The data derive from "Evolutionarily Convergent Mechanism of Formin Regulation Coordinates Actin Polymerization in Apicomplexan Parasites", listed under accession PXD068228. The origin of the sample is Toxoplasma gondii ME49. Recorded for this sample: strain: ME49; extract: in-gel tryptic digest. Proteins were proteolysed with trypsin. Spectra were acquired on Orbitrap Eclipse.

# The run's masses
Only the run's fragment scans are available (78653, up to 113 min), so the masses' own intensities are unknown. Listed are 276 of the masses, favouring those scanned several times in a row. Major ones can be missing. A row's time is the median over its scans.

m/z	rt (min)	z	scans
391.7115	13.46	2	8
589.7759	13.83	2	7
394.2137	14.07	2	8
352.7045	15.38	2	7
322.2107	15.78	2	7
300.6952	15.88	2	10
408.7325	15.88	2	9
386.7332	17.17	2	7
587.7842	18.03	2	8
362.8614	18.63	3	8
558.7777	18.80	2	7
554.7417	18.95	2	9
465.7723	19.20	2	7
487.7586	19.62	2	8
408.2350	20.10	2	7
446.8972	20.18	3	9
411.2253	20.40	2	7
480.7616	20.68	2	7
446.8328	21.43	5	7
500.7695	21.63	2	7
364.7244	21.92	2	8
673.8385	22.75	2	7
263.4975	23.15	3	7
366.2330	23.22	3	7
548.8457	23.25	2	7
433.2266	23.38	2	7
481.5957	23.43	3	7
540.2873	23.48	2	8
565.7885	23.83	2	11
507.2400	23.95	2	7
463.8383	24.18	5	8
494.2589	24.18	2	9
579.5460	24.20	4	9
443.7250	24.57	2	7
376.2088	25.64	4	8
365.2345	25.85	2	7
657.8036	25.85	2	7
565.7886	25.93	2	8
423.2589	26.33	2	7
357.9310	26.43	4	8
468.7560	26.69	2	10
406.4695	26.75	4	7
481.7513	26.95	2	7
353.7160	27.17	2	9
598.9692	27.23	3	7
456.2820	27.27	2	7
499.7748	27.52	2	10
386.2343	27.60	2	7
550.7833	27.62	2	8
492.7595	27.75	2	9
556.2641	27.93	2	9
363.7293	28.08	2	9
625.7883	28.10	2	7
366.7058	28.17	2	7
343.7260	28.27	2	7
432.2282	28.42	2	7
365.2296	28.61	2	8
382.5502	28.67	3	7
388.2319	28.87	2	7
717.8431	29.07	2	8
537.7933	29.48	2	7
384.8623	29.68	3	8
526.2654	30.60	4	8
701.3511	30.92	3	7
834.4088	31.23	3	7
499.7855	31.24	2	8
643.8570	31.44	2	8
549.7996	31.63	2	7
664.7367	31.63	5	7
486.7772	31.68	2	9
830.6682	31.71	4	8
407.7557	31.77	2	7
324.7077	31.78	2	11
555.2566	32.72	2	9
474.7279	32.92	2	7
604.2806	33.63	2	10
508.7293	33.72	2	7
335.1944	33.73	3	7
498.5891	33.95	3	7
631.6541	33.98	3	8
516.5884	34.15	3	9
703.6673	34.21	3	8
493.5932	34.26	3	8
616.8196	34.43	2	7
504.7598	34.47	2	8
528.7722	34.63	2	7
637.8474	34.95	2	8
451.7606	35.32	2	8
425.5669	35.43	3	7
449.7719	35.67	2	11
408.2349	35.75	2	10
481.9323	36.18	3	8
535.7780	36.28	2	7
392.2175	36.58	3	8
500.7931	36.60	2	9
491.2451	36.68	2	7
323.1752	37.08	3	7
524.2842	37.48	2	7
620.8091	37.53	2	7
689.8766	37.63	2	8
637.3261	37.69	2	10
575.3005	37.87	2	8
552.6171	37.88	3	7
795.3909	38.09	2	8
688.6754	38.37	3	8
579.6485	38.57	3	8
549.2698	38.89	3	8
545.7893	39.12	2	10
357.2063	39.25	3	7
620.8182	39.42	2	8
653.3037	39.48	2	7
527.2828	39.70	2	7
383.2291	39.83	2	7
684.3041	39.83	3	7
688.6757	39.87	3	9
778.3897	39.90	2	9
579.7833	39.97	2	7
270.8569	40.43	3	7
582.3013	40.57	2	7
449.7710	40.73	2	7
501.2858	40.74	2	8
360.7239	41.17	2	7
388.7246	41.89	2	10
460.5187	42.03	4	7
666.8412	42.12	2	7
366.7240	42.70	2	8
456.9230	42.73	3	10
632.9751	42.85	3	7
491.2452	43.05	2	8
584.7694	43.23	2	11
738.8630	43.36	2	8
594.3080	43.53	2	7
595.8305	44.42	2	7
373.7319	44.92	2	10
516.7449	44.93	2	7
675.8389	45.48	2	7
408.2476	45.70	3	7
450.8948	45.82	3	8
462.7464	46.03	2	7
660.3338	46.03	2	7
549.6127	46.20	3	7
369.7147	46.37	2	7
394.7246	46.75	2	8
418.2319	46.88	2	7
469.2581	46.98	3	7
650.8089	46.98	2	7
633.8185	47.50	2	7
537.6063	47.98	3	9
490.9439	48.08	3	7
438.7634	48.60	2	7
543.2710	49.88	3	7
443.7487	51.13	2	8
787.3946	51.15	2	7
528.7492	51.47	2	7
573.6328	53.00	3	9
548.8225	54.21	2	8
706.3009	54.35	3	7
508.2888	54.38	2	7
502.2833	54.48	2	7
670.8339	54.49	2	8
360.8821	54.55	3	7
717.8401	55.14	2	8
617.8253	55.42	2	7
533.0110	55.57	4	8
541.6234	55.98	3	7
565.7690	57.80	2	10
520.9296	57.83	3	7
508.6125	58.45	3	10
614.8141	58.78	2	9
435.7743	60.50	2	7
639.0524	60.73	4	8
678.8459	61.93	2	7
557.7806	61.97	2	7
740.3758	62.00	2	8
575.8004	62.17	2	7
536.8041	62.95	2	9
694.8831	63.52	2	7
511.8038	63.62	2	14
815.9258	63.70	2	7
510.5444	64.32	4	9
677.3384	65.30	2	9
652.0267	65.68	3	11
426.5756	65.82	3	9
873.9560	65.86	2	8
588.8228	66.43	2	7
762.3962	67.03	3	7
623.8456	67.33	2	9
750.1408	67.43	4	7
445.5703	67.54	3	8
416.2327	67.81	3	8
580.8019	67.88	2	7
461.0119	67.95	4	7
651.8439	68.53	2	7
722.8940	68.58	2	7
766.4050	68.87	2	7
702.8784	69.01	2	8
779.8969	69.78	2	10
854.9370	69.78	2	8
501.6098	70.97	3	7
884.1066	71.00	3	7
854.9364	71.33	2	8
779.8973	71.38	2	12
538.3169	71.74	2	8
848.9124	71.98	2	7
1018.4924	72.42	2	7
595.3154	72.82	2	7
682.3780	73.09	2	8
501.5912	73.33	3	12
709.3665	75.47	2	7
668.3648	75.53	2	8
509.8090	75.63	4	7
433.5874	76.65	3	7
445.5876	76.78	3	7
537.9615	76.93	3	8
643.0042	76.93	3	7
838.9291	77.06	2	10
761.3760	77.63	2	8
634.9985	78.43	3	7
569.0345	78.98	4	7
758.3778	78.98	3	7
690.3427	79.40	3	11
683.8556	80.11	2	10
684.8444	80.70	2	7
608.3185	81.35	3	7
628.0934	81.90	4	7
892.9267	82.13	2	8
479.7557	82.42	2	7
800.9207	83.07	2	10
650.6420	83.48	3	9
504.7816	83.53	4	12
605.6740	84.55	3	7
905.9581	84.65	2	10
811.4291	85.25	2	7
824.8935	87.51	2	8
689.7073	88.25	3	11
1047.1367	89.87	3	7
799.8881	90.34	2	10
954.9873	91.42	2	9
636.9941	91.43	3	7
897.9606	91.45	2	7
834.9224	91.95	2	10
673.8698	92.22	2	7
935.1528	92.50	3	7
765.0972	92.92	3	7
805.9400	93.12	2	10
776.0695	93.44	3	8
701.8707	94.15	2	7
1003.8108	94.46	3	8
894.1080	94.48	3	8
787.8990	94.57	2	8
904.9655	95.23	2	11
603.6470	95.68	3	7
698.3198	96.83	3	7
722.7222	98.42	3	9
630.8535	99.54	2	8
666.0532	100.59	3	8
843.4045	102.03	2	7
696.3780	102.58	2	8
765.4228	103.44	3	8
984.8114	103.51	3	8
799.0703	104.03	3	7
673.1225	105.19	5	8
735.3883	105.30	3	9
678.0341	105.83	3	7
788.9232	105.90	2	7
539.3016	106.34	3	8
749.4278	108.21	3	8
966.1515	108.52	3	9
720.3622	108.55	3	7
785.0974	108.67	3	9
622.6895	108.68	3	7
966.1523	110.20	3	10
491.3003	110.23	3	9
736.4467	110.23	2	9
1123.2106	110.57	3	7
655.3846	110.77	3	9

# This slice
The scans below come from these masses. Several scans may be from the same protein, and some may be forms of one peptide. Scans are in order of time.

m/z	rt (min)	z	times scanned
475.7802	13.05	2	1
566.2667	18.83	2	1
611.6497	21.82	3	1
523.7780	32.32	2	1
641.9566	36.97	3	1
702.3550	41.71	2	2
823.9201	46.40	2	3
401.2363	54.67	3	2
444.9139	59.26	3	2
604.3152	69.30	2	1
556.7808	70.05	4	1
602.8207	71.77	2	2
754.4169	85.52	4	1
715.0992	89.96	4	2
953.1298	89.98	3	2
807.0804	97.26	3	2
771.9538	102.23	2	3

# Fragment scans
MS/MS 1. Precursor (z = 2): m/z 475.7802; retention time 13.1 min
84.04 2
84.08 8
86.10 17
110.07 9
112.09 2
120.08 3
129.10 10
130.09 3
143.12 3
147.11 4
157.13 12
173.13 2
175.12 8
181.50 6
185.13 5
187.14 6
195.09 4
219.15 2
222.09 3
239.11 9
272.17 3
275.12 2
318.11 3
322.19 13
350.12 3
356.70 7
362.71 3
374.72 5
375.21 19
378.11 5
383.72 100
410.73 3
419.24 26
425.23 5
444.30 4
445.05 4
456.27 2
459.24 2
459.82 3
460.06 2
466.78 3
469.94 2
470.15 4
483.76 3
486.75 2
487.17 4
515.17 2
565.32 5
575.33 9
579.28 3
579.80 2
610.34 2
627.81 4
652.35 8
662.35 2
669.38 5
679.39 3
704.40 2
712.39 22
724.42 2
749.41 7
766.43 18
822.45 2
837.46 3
Interpreted peaks: y1 +R at 175.12 | y2 +P at 272.17 | y6 at 669.38 | y7 +P at 766.43 | y7^2 at 383.72 | y8 +A at 837.46 | y8^2 at 419.24 | b2 +LA at 185.13 | b7 at 679.39 | y5-NH3 at 565.32 | y6-NH3 at 652.35 | y7-NH3 at 749.41 | y7-H2O^2 at 374.72 | y7-NH3^2 at 375.21 | y8-NH3^2 at 410.73 | a2 at 157.13 | parent-H2O^2 at 466.78 | imm. L/I at 86.10 | imm. R-NH3 at 112.09
Call: LAPSGPRPR
Posterior probability: 99%
From: SWI2/SNF2 Brahma-like putative (TGME49_320300, A0A125YUI6)

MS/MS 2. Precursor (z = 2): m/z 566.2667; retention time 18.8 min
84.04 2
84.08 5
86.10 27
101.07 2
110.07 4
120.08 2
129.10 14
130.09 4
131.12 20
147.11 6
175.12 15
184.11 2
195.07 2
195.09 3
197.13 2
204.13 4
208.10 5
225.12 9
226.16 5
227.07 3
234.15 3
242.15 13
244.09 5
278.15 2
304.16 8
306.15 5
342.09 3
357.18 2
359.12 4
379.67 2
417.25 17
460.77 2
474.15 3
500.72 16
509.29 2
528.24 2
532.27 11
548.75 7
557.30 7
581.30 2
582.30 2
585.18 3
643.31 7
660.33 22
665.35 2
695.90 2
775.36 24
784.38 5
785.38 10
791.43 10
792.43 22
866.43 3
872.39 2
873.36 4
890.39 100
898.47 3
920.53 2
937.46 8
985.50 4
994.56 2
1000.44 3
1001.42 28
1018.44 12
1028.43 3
Interpreted peaks: y1 +R at 175.12 | y2 +E at 304.16 | y3 +L at 417.25 | y4 +D at 532.27 | y5 +Q at 660.33 | y6 +D at 775.36 | y7 +D at 890.39 | y8 +Q at 1018.44 | b2 +LQ at 242.15 | b3 +D at 357.18 | y5-NH3 at 643.31 | y6-NH3^2 at 379.67 | y7-NH3 at 873.36 | y8-H2O at 1000.44 | y8-NH3 at 1001.42 | y8-H2O^2 at 500.72 | b2-NH3 at 225.12 | QD internal at 244.09 | QDD internal at 359.12 | DDQD internal at 474.15 | imm. E-H2O at 84.04 | imm. L/I at 86.10 | imm. Q at 101.07
Call: LQDDQDLER
Posterior probability: 99%
From: SWI2/SNF2 Brahma-like putative (TGME49_320300, A0A125YUI6)

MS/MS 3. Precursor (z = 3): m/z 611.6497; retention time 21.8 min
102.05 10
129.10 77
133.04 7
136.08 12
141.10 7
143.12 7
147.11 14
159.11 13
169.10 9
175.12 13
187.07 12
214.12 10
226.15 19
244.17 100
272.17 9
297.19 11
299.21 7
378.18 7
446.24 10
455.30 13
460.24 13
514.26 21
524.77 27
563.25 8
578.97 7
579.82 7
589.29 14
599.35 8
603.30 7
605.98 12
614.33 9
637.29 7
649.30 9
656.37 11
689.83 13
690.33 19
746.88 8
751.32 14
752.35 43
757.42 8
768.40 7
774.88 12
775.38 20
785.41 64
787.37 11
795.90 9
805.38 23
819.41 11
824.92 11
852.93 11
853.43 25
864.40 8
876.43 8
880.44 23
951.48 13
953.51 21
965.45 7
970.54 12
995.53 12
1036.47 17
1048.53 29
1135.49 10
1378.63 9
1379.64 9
Interpreted peaks: y1 +K at 147.11 | y2 +P at 244.17 | y4 +SE at 460.24 | y6 +YE at 752.35 | y7 +K at 880.44 | y8 +A at 951.48 | y9 +P at 1048.53 | y9^2 at 524.77 | y13 at 1378.63 | y13^2 at 689.83 | y15^2 +GI at 774.88 | y17^2 +GV at 852.93 | b5 at 455.30 | b7 +GS at 599.35 | b8 +G at 656.37 | b9 +E at 785.41 | b11 +PA at 953.51 | y1-H2O at 129.10 | y2-H2O at 226.15 | b2-NH3 at 169.10 | b9-NH3 at 768.40 | b13-NH3^2 at 614.33 | a9 at 757.42 | parent-NH3^3 at 605.98 | GE internal at 187.07 | GVG internal at 214.12 | PAK internal at 297.19 | PAKYE internal at 589.29 | imm. E at 102.05 | imm. Y at 136.08 | y13^2 M+1 at 690.33 | y15^2 M+1 at 775.38 | y13 M+1 at 1379.64
Call: KGVGIGSGEPAKYESEPK
Posterior probability: 99%
From: SWI2/SNF2 Brahma-like putative (TGME49_320300, A0A125YUI6)

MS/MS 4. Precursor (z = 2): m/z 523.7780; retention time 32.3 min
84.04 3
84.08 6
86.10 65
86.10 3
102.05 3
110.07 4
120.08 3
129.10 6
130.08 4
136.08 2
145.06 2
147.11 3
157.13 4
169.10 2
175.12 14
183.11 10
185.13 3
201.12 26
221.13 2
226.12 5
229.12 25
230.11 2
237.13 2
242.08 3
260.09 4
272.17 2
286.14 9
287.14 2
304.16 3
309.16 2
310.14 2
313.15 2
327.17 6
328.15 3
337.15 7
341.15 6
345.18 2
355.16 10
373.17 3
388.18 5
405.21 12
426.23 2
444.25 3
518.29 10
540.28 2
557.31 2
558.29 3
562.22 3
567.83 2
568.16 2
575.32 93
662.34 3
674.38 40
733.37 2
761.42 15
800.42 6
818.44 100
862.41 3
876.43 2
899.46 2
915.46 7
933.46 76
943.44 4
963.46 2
Interpreted peaks: y1 +R at 175.12 | y2 +E at 304.16 | y3 +T at 405.21 | y4 +L at 518.29 | y5 +G at 575.32 | y6 +V at 674.38 | y7 +S at 761.42 | y8 +G at 818.44 | y9 +D at 933.46 | b2 +LD at 229.12 | b3 +G at 286.14 | b4 +S at 373.17 | y2-NH3 at 287.14 | y3-NH3 at 388.18 | y5-NH3 at 558.29 | y8-H2O at 800.42 | y9-H2O at 915.46 | b4-H2O at 355.16 | a2 at 201.12 | a4 at 345.18 | GS internal at 145.06 | DGS-H2O internal at 242.08 | DGS internal at 260.09 | imm. E-H2O at 84.04 | imm. L/I at 86.10 | imm. E at 102.05
Call: LDGSVGLTER
Posterior probability: 99%
From: SWI2/SNF2 Brahma-like putative (TGME49_320300, A0A125YUI6)

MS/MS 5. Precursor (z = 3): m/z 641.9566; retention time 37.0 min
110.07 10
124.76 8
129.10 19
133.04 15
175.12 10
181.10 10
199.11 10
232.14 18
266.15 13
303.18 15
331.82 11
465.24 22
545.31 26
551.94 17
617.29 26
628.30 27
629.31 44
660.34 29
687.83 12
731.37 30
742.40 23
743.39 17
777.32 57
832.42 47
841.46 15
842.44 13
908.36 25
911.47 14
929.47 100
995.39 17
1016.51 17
Interpreted peaks: y1 +R at 175.12 | y2 +G at 232.14 | y3 +A at 303.18 | y5 +LE at 545.31 | y6 +D at 660.34 | y7 +A at 731.37 | y8 +T at 832.42 | y9 +P at 929.47 | y9^2 at 465.24 | y10 +S at 1016.51 | b7 at 617.29 | b8 +C[Carbamidomethyl] at 777.32 | b9 +M at 908.36 | b10 +S at 995.39 | y9-H2O at 911.47 | PT-H2O internal at 181.10 | PT internal at 199.11 | imm. C(cam) at 133.04
Call: KGGDTSAC[Carbamidomethyl]MSPTADLEAGR
Posterior probability: 99%
From: SWI2/SNF2 Brahma-like putative (TGME49_320300, A0A125YUI6)

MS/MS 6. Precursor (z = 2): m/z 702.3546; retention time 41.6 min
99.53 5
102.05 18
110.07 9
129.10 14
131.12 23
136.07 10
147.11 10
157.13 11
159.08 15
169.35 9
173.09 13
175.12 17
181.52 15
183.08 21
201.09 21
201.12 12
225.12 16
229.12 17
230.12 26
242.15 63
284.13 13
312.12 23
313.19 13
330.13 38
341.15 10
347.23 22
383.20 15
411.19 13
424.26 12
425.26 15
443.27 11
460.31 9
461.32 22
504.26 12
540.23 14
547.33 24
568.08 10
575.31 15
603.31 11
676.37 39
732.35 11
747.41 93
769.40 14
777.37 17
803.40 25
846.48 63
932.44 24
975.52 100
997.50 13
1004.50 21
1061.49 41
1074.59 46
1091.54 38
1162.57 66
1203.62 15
Interpreted peaks: y1 +R at 175.12 | y5 at 547.33 | y6 +E at 676.37 | y7 +A at 747.41 | y8 +V at 846.48 | y9 +E at 975.52 | y10 +V at 1074.59 | b2 +EA at 201.09 | b3 +E at 330.13 | b2-H2O at 183.08 | b3-H2O at 312.12 | b4-H2O at 411.19 | b5-H2O at 540.23 | a1 at 102.05 | a2 at 173.09 | EV internal at 229.12
Call: EAEVEVAETTAVR
Posterior probability: 99%
From: SWI2/SNF2 Brahma-like putative (TGME49_320300, A0A125YUI6)

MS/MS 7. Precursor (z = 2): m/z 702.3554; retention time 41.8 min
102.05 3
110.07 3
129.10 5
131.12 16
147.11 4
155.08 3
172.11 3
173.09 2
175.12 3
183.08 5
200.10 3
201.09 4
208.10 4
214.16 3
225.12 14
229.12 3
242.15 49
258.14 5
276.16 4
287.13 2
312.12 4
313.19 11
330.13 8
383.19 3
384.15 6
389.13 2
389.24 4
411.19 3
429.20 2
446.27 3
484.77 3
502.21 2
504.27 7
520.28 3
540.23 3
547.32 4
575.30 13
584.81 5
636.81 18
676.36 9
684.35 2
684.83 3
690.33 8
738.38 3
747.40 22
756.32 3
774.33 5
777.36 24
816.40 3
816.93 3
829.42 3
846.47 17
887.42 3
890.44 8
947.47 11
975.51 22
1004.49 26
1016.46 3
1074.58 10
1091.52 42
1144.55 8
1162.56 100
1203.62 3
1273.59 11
Same precursor as scan 6 and at about the same time. Shared peaks include scan 6's b3, y1, y5, y6, y7, y8, y9 and y10.
Interpreted peaks: y1 +R at 175.12 | y4 +TAV at 446.27 | y5 +T at 547.32 | y6 +E at 676.36 | y7 +A at 747.40 | y8 +V at 846.47 | y9 +E at 975.51 | y10 +V at 1074.58 | y11 +E at 1203.62 | b2 +EA at 201.09 | b3 +E at 330.13 | b4 +V at 429.20 | b2-H2O at 183.08 | b3-H2O at 312.12 | b4-H2O at 411.19 | b5-H2O at 540.23 | a1 at 102.05 | a2 at 173.09
Call: EAEVEVAETTAVR
Posterior probability: 99%
From: SWI2/SNF2 Brahma-like putative (TGME49_320300, A0A125YUI6)

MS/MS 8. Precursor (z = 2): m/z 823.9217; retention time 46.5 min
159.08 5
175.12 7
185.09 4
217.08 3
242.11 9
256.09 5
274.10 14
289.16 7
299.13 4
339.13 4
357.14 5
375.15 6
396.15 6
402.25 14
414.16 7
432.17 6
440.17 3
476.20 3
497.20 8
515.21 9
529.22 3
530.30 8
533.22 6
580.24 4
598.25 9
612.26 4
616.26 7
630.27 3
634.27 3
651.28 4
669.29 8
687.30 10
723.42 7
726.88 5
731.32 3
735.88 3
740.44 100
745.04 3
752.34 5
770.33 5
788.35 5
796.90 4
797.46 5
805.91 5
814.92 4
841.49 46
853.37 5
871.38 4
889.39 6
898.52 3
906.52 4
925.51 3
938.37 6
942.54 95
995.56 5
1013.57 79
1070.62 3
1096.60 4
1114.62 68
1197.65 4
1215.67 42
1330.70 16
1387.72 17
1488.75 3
Interpreted peaks: y1 +R at 175.12 | y2 +N at 289.16 | y3 +L at 402.25 | y4 +Q at 530.30 | y6 +PL at 740.44 | y7 +T at 841.49 | y8 +T at 942.54 | y9 +A at 1013.57 | y10 +T at 1114.62 | y11 +T at 1215.67 | y12 +D at 1330.70 | y13 +G at 1387.72 | b2 +GT at 159.08 | b5 +TGD at 432.17 | b6 +T at 533.22 | b7 +T at 634.27 | y6-NH3 at 723.42 | y8-NH3 at 925.51 | y9-H2O at 995.56 | y10-H2O at 1096.60 | y11-H2O at 1197.65 | y14-H2O^2 at 735.88 | b3-H2O at 242.11 | b4-H2O at 299.13 | b5-H2O at 414.16 | b6-H2O at 515.21 | b7-H2O at 616.26 | b8-H2O at 687.30 | b9-H2O at 788.35 | b10-H2O at 889.39 | parent-H2O^2 at 814.92 | DT internal at 217.08 | TGD-H2O internal at 256.09 | TGD internal at 274.10 | TTGD internal at 375.15
Call: GTTGDTTATTPLQLNR
Posterior probability: 99%
From: SWI2/SNF2 Brahma-like putative (TGME49_320300, A0A125YUI6)

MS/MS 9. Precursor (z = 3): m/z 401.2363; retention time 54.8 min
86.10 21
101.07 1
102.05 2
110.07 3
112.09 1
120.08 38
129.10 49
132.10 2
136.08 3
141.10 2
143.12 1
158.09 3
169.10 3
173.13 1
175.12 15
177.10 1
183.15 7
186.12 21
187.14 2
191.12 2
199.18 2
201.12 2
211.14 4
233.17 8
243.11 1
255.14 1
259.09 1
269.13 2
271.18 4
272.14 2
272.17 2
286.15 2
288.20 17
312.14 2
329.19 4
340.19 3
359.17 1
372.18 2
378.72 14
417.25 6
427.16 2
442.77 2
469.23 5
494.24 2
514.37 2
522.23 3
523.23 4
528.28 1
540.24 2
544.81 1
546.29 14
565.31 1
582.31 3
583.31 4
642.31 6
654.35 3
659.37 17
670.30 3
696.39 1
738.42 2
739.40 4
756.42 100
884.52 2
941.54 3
Interpreted peaks: y1 +R at 175.12 | y2 +L at 288.20 | y3 +E at 417.25 | y4 +E at 546.29 | y5 +L at 659.37 | y6 +P at 756.42 | y6^2 at 378.72 | y7 +K at 884.52 | y7^2 at 442.77 | y8 +G at 941.54 | y9^2 +F at 544.81 | b5^2 at 272.17 | y1-NH3 at 158.09 | y2-NH3 at 271.18 | y4-H2O at 528.28 | y6-H2O at 738.42 | y6-NH3 at 739.40 | a2 at 233.17 | PL-CO internal at 183.15 | GK internal at 186.12 | PL internal at 211.14 | EE internal at 259.09 | PLE internal at 340.19 | LEE internal at 372.18 | PLEE internal at 469.23 | imm. L/I at 86.10 | imm. E at 102.05 | imm. R-NH3 at 112.09 | imm. F at 120.08
Call: LFGKPLEELR
Posterior probability: 99%
From: SWI2/SNF2 Brahma-like putative (TGME49_320300, A0A125YUI6)

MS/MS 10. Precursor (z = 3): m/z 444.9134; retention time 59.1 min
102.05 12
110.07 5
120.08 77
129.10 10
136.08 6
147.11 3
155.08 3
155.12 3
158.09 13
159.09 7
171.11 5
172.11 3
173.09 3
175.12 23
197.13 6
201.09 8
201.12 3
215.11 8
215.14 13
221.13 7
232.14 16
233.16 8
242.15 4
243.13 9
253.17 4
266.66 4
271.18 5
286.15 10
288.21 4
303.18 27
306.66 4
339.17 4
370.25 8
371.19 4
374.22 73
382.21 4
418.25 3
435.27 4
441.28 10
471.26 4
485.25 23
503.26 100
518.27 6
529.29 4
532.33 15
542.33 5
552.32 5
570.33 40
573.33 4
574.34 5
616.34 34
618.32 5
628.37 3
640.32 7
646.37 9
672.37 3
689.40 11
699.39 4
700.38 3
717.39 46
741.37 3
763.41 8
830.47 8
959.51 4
Interpreted peaks: y1 +R at 175.12 | y2 +G at 232.14 | y3 +A at 303.18 | y4 +A at 374.22 | y5 +E at 503.26 | y6 +L at 616.34 | y7 +F at 763.41 | y7^2 at 382.21 | b3 +KAA at 271.18 | b4 +V at 370.25 | b5 +A at 441.28 | b6 +E at 570.33 | b7 +F at 717.39 | b8 +L at 830.47 | y1-NH3 at 158.09 | y2-NH3 at 215.11 | y3-NH3 at 286.15 | y5-H2O at 485.25 | b3-H2O at 253.17 | b6-H2O at 552.32 | b7-H2O at 699.39 | b9-H2O^2 at 471.26 | a6 at 542.33 | a7 at 689.40 | AV internal at 171.11 | AE-CO internal at 173.09 | AE internal at 201.09 | LE-CO internal at 215.14 | AAV internal at 242.15 | LE internal at 243.13 | AVAE internal at 371.19 | imm. E at 102.05 | imm. F at 120.08
Call: KAAVAEFLEAAGR
Posterior probability: 99%
From: SWI2/SNF2 Brahma-like putative (TGME49_320300, A0A125YUI6)

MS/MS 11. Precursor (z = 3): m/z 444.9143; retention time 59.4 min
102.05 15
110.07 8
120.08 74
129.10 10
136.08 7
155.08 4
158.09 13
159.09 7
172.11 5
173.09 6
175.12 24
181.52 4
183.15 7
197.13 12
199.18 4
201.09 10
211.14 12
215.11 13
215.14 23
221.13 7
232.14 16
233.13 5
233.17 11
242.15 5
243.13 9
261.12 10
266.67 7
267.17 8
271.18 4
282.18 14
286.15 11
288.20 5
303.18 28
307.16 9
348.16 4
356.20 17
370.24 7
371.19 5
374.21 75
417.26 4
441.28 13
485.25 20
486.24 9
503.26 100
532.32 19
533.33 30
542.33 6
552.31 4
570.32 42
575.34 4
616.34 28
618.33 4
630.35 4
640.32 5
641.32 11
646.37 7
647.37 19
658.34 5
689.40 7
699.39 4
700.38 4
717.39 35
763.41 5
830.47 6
The same precursor as scan 10 and at about the same time. The peaks in common include that scan's b8, y1, y2, y3, y4, y5, y6 and y7.
Interpreted peaks: y1 +R at 175.12 | y2 +G at 232.14 | y3 +A at 303.18 | y4 +A at 374.21 | y5 +E at 503.26 | y6 +L at 616.34 | y7 +F at 763.41 | b3 +KAA at 271.18 | b4 +V at 370.24 | b5 +A at 441.28 | b6 +E at 570.32 | b7 +F at 717.39 | b8 +L at 830.47 | y1-NH3 at 158.09 | y2-NH3 at 215.11 | y3-NH3 at 286.15 | y5-H2O at 485.25 | b6-H2O at 552.31 | a6 at 542.33 | a7 at 689.40 | AE-CO internal at 173.09 | AE internal at 201.09 | LE-CO internal at 215.14 | AAV internal at 242.15 | LE internal at 243.13 | AEF internal at 348.16 | AVAE internal at 371.19 | imm. E at 102.05 | imm. F at 120.08
Call: KAAVAEFLEAAGR
Posterior probability: 99%
From: SWI2/SNF2 Brahma-like putative (TGME49_320300, A0A125YUI6)

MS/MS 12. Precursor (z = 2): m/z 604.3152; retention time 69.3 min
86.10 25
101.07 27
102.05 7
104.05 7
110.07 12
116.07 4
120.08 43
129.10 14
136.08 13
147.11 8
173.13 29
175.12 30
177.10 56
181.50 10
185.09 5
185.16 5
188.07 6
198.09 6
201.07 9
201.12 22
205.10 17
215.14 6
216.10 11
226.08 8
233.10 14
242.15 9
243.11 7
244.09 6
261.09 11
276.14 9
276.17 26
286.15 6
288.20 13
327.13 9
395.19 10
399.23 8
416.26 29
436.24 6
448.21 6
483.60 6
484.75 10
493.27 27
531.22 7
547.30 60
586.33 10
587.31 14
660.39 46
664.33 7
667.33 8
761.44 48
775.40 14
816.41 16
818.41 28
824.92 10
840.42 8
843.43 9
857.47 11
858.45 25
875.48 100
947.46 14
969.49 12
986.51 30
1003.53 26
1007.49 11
Interpreted peaks: y1 +R at 175.12 | y2 +L at 288.20 | y3 +Q at 416.26 | y4 +M at 547.30 | y5 +L at 660.39 | y6 +T at 761.44 | y7 +N at 875.48 | y8 +Q at 1003.53 | b2 +GF at 205.10 | y3-NH3 at 399.23 | y7-H2O at 857.47 | y7-NH3 at 858.45 | y8-NH3 at 986.51 | y8-H2O^2 at 493.27 | b5-NH3 at 531.22 | a2 at 177.10 | NT-H2O internal at 198.09 | TL internal at 215.14 | NT internal at 216.10 | QL internal at 242.15 | QN internal at 243.11 | FQ internal at 276.14 | imm. L/I at 86.10 | imm. Q at 101.07 | imm. M at 104.05 | imm. F at 120.08
Call: GFQNTLMQLR
Posterior probability: 99%
From: SWI2/SNF2 Brahma-like putative (TGME49_320300, A0A125YUI6)

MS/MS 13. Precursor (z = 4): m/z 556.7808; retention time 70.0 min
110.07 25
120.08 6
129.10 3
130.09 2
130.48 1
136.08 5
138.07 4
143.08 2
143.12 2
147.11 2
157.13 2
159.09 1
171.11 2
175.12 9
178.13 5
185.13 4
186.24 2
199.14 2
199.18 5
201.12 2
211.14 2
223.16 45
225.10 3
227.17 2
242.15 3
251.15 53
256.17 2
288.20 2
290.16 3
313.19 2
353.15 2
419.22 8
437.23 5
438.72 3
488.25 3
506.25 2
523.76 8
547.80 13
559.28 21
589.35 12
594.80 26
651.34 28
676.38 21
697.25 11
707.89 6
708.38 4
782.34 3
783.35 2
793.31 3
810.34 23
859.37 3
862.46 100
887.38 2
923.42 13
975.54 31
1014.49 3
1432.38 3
Interpreted peaks: y1 +R at 175.12 | y7^2 at 438.72 | y8^2 +V at 488.25 | y9^2 +A at 523.76 | y10^2 +A at 559.28 | y11^2 +A at 594.80 | y12^2 +L at 651.34 | y13^2 +I at 707.89 | b2 +SH at 225.10 | b3 +Q at 353.15 | b6 +NDD at 697.25 | b7 +L at 810.34 | b8 +I at 923.42 | b7-NH3 at 793.31 | a7 at 782.34 | AAV internal at 242.15 | LAA internal at 256.17 | AAAV internal at 313.19 | imm. H at 110.07
Call: SHQNDDLILAAAVVTDDRDR
Posterior probability: 99%
From: Uncharacterized protein (TGME49_216120, A0A125YSL7)

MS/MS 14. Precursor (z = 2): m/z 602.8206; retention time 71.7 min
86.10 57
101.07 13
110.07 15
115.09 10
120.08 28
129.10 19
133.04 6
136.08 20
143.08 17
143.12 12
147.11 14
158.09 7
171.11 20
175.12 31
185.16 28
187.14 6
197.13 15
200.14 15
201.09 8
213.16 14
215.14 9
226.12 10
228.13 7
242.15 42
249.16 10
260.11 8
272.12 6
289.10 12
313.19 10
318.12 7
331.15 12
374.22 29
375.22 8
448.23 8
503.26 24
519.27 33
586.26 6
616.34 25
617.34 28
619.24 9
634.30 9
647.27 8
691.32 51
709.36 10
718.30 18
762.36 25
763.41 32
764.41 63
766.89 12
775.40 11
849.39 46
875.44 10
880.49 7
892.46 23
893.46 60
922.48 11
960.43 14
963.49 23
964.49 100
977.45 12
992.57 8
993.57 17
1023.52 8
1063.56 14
Against scan 10, this peptide measures about 128.09 Da lighter. Shared peaks include scan 10's y1, y4, y5, y6 and y7. Shifted by that mass: that scan's b3 to 143.08 (b2 here), b4 to 242.15 (b3 here), b5 to 313.19 (b4 here).
Interpreted peaks: y1 +R at 175.12 | y4 +AAG at 374.22 | y5 +E at 503.26 | y6 +L at 616.34 | y7 +F at 763.41 | y8 +E at 892.46 | y9 +A at 963.49 | b2 +AA at 143.08 | b3 +V at 242.15 | b4 +A at 313.19 | y1-NH3 at 158.09 | a2 at 115.09 | EAA internal at 272.12 | imm. L/I at 86.10 | imm. F at 120.08
Call: AAVAEFLEAAGR
Posterior probability: 99%
From: SWI2/SNF2 Brahma-like putative (TGME49_320300, A0A125YUI6)
Likely interfering peptide: VC[Carbamidomethyl]AVC[Carbamidomethyl]GALQSAGDALC[Carbamidomethyl]R/3 at m/z 603.28, with b2 at 260.11 | b3 at 331.15 | y3 at 448.23 | y4 at 519.27 | y5 at 634.30 | b6 at 647.27 | y6 at 691.32 | b7 at 718.30 | y7 at 762.36 | y8 at 849.39 | y9 at 977.45

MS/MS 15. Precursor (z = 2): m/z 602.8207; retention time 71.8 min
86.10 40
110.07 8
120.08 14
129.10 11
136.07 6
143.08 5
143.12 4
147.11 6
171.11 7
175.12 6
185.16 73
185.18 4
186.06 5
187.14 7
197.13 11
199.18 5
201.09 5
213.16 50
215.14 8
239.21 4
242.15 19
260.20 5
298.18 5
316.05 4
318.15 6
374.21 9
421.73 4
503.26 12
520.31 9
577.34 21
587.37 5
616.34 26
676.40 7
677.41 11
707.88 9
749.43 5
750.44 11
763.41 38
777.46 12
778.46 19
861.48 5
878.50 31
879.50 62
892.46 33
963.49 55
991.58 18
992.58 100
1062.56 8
Same precursor as scan 14 and at about the same time. Shared peaks include scan 14's b3, y1, y4, y5, y6, y7, y8 and y9.
Interpreted peaks: y1 +R at 175.12 | y4 +AAG at 374.21 | y5 +E at 503.26 | y6 +L at 616.34 | y7 +F at 763.41 | y8 +E at 892.46 | y9 +A at 963.49 | y10 +V at 1062.56 | b2 +AA at 143.08 | b3 +V at 242.15 | imm. L/I at 86.10 | imm. F at 120.08
Call: AAVAEFLEAAGR
Posterior probability: 99%
From: SWI2/SNF2 Brahma-like putative (TGME49_320300, A0A125YUI6)
Likely interfering peptide: VIITTVGPYLK/2 at m/z 602.37, with y1 at 147.11 | b2 at 213.16 | y2 at 260.20 | y4 at 520.31 | y5 at 577.34 | y6 at 676.40 | y7 at 777.46 | y8 at 878.50 | y9 at 991.58

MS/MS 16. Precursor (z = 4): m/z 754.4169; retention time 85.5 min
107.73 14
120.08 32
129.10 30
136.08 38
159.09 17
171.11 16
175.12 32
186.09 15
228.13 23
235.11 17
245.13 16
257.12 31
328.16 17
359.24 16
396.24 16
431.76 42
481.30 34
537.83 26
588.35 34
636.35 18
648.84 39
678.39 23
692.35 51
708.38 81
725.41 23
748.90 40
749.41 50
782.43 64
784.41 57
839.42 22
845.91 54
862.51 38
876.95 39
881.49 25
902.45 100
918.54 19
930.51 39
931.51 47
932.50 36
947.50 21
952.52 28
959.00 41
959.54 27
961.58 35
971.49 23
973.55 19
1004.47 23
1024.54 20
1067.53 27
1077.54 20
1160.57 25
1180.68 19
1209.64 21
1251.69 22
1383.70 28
Interpreted peaks: y1 +R at 175.12 | y5 at 588.35 | y6 +H at 725.41 | y7 +G at 782.43 | y8 +V at 881.49 | y12 at 1209.64 | y13^2 +S at 648.84 | y14 +S at 1383.70 | y14^2 at 692.35 | y15^2 +L at 748.90 | y16^2 +A at 784.41 | y18^2 +GQ at 876.95 | b6 at 678.39 | b7^2 +L at 396.24 | b8 +A at 862.51 | b8^2 at 431.76 | b9 +V at 961.58 | b9^2 at 481.30 | b10^2 +L at 537.83 | b29^3 at 947.50 | y6-NH3 at 708.38 | y17-H2O^2 at 839.42 | AV internal at 171.11 | GQ internal at 186.09 | AVG internal at 228.13 | GQA internal at 257.12 | y15^2 M+1 at 749.41
Call: KLEGHLLAVLTSGQALSSGEAAVGHSLVNR
Posterior probability: 99%
From: Uncharacterized protein (TGME49_216120, A0A125YSL7)

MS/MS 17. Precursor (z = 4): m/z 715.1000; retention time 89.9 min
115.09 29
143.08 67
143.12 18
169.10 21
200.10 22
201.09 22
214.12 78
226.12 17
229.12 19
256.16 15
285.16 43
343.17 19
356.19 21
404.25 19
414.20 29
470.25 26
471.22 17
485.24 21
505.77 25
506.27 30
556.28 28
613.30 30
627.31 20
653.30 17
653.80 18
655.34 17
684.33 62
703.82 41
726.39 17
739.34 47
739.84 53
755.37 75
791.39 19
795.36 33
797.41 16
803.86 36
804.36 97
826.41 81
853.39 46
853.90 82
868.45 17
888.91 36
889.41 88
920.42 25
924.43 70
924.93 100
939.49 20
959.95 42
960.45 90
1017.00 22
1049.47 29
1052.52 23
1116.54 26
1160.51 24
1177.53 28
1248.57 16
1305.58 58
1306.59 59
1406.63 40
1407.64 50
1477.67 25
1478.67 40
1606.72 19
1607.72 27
Interpreted peaks: y3 +KEK at 404.25 | y6 +EEE at 791.39 | y7 +E at 920.42 | y8 +E at 1049.47 | y9 +Q at 1177.53 | y10 +A at 1248.57 | y11 +G at 1305.58 | y11^2 at 653.30 | y12 +T at 1406.63 | y12^2 at 703.82 | y13 +A at 1477.67 | y13^2 at 739.34 | y14 +E at 1606.72 | y14^2 at 803.86 | y15^2 +V at 853.39 | y16^2 +A at 888.91 | y17^2 +A at 924.43 | y18^2 +A at 959.95 | b2 +AA at 143.08 | b3 +A at 214.12 | b4 +A at 285.16 | b5 +A at 356.19 | b6 +E at 485.24 | b7 +A at 556.28 | b8 +A at 627.31 | b9 +G at 684.33 | b10 +A at 755.37 | b11 +A at 826.41 | b12 +L at 939.49 | y9-NH3 at 1160.51 | y14-NH3^2 at 795.36 | a2 at 115.09 | AQ internal at 200.10 | AE internal at 201.09 | VE internal at 229.12 | AAL internal at 256.16 | y11^2 M+1 at 653.80 | y13^2 M+1 at 739.84 | y15^2 M+1 at 853.90 | y17^2 M+1 at 924.93 | y18^2 M+1 at 960.45 | y11 M+1 at 1306.59 | y12 M+1 at 1407.64 | y13 M+1 at 1478.67 | y14 M+1 at 1607.72
Call: AAAAAEAAGAALAAAVEATGAQEEEEEKEK
Posterior probability: 99%
From: SWI2/SNF2 Brahma-like putative (TGME49_320300, A0A125YUI6)

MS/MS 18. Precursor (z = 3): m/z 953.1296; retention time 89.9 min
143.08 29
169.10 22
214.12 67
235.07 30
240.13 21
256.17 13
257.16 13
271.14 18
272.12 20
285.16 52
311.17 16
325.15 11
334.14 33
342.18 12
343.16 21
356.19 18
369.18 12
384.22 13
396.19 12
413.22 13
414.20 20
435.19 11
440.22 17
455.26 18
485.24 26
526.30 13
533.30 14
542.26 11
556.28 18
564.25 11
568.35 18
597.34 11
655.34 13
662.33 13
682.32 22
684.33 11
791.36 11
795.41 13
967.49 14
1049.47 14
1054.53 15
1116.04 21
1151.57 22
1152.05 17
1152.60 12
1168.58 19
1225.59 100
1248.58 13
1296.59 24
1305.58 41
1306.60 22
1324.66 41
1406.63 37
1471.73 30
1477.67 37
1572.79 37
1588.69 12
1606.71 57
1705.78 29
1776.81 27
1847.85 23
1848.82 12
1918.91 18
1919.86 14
The same neutral mass as scan 17, in a different charge state and at about the same time. Shared peaks include scan 17's b6, b7, b9, y8, y11, y12, y13 and y14.
Interpreted peaks: y4 at 533.30 | y5 +E at 662.33 | y6^2 +E at 396.19 | y8 +EE at 1049.47 | y11 +GAQ at 1305.58 | y12 +T at 1406.63 | y13 +A at 1477.67 | y14 +E at 1606.71 | y15 +V at 1705.78 | y16 +A at 1776.81 | y17 +A at 1847.85 | y22^2 at 1116.04 | y23^2 +A at 1151.57 | b2 +AA at 143.08 | b3 +A at 214.12 | b4 +A at 285.16 | b5 +A at 356.19 | b6 +E at 485.24 | b7 +A at 556.28 | b9 +AG at 684.33 | b15 at 1152.60 | y14-H2O at 1588.69 | a4 at 257.16 | AAL internal at 256.17 | AAGA internal at 271.14 | AAE internal at 272.12 | AAAE internal at 343.16
Call: AAAAAEAAGAALAAAVEATGAQEEEEEKEK
Posterior probability: 99%
From: SWI2/SNF2 Brahma-like putative (TGME49_320300, A0A125YUI6)
Likely interfering peptide: M[Oxidation]SVTFVGNSTAIQEMFK/2 at m/z 953.46, with b2 at 235.07 | b3 at 334.14 | b4 at 435.19 | y5 at 682.32 | y8 at 967.49 | y11 at 1225.59 | y12 at 1324.66 | y13 at 1471.73

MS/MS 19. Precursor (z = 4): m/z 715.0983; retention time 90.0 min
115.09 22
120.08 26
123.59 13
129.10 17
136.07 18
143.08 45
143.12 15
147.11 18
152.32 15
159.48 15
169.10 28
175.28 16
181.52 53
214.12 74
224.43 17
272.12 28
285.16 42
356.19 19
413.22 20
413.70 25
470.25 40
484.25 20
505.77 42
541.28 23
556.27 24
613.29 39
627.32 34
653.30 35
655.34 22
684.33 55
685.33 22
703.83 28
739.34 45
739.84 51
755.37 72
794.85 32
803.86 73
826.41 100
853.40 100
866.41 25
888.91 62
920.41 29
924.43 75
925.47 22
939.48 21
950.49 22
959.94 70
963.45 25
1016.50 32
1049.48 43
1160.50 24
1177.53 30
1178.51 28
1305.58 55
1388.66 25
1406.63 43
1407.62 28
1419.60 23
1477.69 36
The same neutral mass as scan 18, in a different charge state and at about the same time. The peaks in common include that scan's b4, b5, b7, b9, y8, y11, y12 and y13.
Interpreted peaks: y1 +K at 147.11 | y7 at 920.41 | y8 +E at 1049.48 | y9 +Q at 1177.53 | y11 +GA at 1305.58 | y11^2 at 653.30 | y12 +T at 1406.63 | y12^2 at 703.83 | y13 +A at 1477.69 | y13^2 at 739.34 | y14^2 +E at 803.86 | y15^2 +V at 853.40 | y16^2 +A at 888.91 | y17^2 +A at 924.43 | y18^2 +A at 959.94 | y19^2 +L at 1016.50 | b2 +AA at 143.08 | b3 +A at 214.12 | b4 +A at 285.16 | b5 +A at 356.19 | b7 +EA at 556.27 | b8 +A at 627.32 | b9 +G at 684.33 | b10 +A at 755.37 | b11 +A at 826.41 | b12 +L at 939.48 | y1-H2O at 129.10 | y9-NH3 at 1160.50 | y14-H2O^2 at 794.85 | a2 at 115.09 | AAE internal at 272.12 | y13^2 M+1 at 739.84
Call: AAAAAEAAGAALAAAVEATGAQEEEEEKEK
Posterior probability: 99%
From: SWI2/SNF2 Brahma-like putative (TGME49_320300, A0A125YUI6)

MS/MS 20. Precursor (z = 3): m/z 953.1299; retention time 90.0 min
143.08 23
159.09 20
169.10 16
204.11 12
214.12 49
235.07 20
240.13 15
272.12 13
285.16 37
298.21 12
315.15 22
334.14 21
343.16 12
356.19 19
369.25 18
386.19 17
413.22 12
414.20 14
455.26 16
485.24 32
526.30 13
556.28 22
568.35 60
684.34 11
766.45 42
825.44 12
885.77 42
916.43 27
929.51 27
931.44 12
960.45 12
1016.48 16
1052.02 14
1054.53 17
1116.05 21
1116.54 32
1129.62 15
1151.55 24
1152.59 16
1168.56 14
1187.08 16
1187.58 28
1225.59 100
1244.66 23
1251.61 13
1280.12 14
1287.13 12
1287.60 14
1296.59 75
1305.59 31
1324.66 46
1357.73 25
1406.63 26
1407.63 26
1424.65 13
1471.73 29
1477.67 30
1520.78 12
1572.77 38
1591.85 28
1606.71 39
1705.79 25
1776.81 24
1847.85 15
The same precursor as scan 18 and at about the same time. The peaks in common include scan 18's y12, y13, y14, y15, y16, y17, y22^2 and y23^2.
Interpreted peaks: y11 at 1305.59 | y12 +T at 1406.63 | y13 +A at 1477.67 | y14 +E at 1606.71 | y15 +V at 1705.79 | y16 +A at 1776.81 | y17 +A at 1847.85 | y19^2 +LA at 1016.48 | y20^2 +A at 1052.02 | y22^2 +GA at 1116.05 | y23^2 +A at 1151.55 | y24^2 +A at 1187.08 | y25^2 +E at 1251.61 | y26^2 +A at 1287.13 | b2 +AA at 143.08 | b3 +A at 214.12 | b4 +A at 285.16 | b5 +A at 356.19 | b6 +E at 485.24 | b7 +A at 556.28 | b9 +AG at 684.34 | b15 at 1152.59 | AAE internal at 272.12 | AAAE internal at 343.16 | y22^2 M+1 at 1116.54 | y24^2 M+1 at 1187.58 | y12 M+1 at 1407.63
Call: AAAAAEAAGAALAAAVEATGAQEEEEEKEK
Posterior probability: 99%
From: SWI2/SNF2 Brahma-like putative (TGME49_320300, A0A125YUI6)
Likely interfering peptide: M[Oxidation]SVTFVGNSTAIQEMFK/2 at m/z 953.46, with b2 at 235.07 | b3 at 334.14 | y9 at 1054.53 | y11 at 1225.59 | y12 at 1324.66 | y13 at 1471.73 | y14 at 1572.77

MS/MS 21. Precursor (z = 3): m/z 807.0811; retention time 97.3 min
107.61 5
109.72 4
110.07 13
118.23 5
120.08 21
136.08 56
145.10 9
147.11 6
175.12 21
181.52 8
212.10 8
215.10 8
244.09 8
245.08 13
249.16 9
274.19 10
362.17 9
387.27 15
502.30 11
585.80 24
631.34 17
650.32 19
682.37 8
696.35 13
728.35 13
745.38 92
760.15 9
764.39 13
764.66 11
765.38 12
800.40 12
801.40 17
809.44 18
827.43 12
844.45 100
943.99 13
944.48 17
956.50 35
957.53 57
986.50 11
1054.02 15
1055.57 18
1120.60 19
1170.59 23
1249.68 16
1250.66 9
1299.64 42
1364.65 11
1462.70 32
Interpreted peaks: y1 +R at 175.12 | y2 +V at 274.19 | y3 +L at 387.27 | y4 +D at 502.30 | y5 +E at 631.34 | y6 +N at 745.38 | y7 +V at 844.45 | y8 +L at 957.53 | y9 +Y at 1120.60 | y15^2 at 943.99 | b6 at 696.35 | b7 +L at 809.44 | b8 +F at 956.50 | b9 +V at 1055.57 | b10 +D at 1170.59 | b10^2 at 585.80 | b11 +E at 1299.64 | b11^2 at 650.32 | b12 +Y at 1462.70 | y6-NH3 at 728.35 | y7-NH3 at 827.43 | parent-NH3^3 at 801.40 | VD internal at 215.10 | NE internal at 244.09 | DE internal at 245.08 | FVD internal at 362.17 | imm. H at 110.07 | imm. F at 120.08 | imm. Y at 136.08 | y15^2 M+1 at 944.48
Call: IANHPYLFVDEYLVNEDLVR
Posterior probability: 99%
From: SWI2/SNF2 Brahma-like putative (TGME49_320300, A0A125YUI6)

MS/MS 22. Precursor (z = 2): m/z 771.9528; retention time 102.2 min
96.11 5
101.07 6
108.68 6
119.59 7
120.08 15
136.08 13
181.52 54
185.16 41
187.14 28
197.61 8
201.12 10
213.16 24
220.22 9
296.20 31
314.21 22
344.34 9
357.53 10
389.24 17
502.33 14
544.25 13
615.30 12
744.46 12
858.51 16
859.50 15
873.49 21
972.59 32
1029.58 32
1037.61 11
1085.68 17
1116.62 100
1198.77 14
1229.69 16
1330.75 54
Interpreted peaks: y3 +LEK at 389.24 | y4 +I at 502.33 | y6 +EI at 744.46 | y7 +E at 873.49 | y9 +GV at 1029.58 | y10 +S at 1116.62 | y11 +I at 1229.69 | y12 +T at 1330.75 | b2 +LV at 213.16 | b3 +T at 314.21 | b3-H2O at 296.20 | a2 at 185.16 | VT internal at 201.12
Call: LVTISGVEEIILEK
Posterior probability: 99%
From: SWI2/SNF2 Brahma-like putative (TGME49_320300, A0A125YUI6)

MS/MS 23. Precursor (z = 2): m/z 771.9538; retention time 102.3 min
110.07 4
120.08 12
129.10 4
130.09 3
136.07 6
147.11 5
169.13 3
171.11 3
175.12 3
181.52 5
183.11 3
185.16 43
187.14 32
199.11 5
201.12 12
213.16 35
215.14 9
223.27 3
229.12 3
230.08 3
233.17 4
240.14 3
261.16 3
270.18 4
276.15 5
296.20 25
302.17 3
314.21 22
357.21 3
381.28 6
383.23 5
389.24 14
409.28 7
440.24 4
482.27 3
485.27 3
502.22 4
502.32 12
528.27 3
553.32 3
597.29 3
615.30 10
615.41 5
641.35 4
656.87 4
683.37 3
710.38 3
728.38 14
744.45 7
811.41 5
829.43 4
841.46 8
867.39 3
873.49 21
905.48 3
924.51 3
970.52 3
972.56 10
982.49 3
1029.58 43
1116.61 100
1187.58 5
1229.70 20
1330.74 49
The same precursor as scan 22 and at about the same time. Recurring here: scan 22's y3, y4, y6, y7, y9, y10, y11 and y12.
Interpreted peaks: y1 +K at 147.11 | y2 +E at 276.15 | y3 +L at 389.24 | y4 +I at 502.32 | y5 +I at 615.41 | y6 +E at 744.45 | y7 +E at 873.49 | y8 +V at 972.56 | y9 +G at 1029.58 | y10 +S at 1116.61 | y11 +I at 1229.70 | y12 +T at 1330.74 | b2 +LV at 213.16 | b3 +T at 314.21 | y1-H2O at 129.10 | y1-NH3 at 130.09 | y12-H2O^2 at 656.87 | b3-H2O at 296.20 | b4-H2O at 409.28 | a2 at 185.16 | VT-H2O internal at 183.11 | TI-CO internal at 187.14 | VT internal at 201.12 | TI internal at 215.14 | VE internal at 229.12 | TIS internal at 302.17 | ISGV internal at 357.21
Call: LVTISGVEEIILEK
Posterior probability: 99%
From: SWI2/SNF2 Brahma-like putative (TGME49_320300, A0A125YUI6)

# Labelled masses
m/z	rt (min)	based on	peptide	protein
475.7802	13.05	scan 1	LAPSGPRPR	SWI2/SNF2 Brahma-like putative (A0A125YUI6)
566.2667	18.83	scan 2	LQDDQDLER	SWI2/SNF2 Brahma-like putative (A0A125YUI6)
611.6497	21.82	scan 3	KGVGIGSGEPAKYESEPK	SWI2/SNF2 Brahma-like putative (A0A125YUI6)
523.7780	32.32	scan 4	LDGSVGLTER	SWI2/SNF2 Brahma-like putative (A0A125YUI6)
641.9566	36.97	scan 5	KGGDTSAC[Carbamidomethyl]MSPTADLEAGR	SWI2/SNF2 Brahma-like putative (A0A125YUI6)
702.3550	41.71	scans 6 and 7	EAEVEVAETTAVR	SWI2/SNF2 Brahma-like putative (A0A125YUI6)
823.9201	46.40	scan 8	GTTGDTTATTPLQLNR	SWI2/SNF2 Brahma-like putative (A0A125YUI6)
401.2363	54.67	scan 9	LFGKPLEELR	SWI2/SNF2 Brahma-like putative (A0A125YUI6)
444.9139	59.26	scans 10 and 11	KAAVAEFLEAAGR	SWI2/SNF2 Brahma-like putative (A0A125YUI6)
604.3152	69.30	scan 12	GFQNTLMQLR	SWI2/SNF2 Brahma-like putative (A0A125YUI6)
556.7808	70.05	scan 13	SHQNDDLILAAAVVTDDRDR	Uncharacterized protein (A0A125YSL7)
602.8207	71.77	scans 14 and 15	AAVAEFLEAAGR	SWI2/SNF2 Brahma-like putative (A0A125YUI6)
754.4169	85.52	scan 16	KLEGHLLAVLTSGQALSSGEAAVGHSLVNR	Uncharacterized protein (A0A125YSL7)
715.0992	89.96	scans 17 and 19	AAAAAEAAGAALAAAVEATGAQEEEEEKEK	SWI2/SNF2 Brahma-like putative (A0A125YUI6)
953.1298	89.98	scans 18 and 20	AAAAAEAAGAALAAAVEATGAQEEEEEKEK	SWI2/SNF2 Brahma-like putative (A0A125YUI6)
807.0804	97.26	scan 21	IANHPYLFVDEYLVNEDLVR	SWI2/SNF2 Brahma-like putative (A0A125YUI6)
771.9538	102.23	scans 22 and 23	LVTISGVEEIILEK	SWI2/SNF2 Brahma-like putative (A0A125YUI6)

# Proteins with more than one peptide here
- Scans 1, 2, 3, 4, 5, 6, 7, 8, 9, 10, 11, 12, 14, 15, 17, 18, 19, 20, 21, 22 and 23: 14 peptides of SWI2/SNF2 Brahma-like putative (TGME49_320300, A0A125YUI6). These scans cover residues 975-984, 986-1005, 1054-1063, 1132-1145, 1184-1199, 1218-1266, 1338-1350, 1358-1388, 1484-1502 and 1527-1535 of its 1628 residues.
- Scans 13 and 16: 2 peptides of Uncharacterized protein (TGME49_216120, A0A125YSL7). These scans cover residues 557-576 and 800-829 of its 834 residues.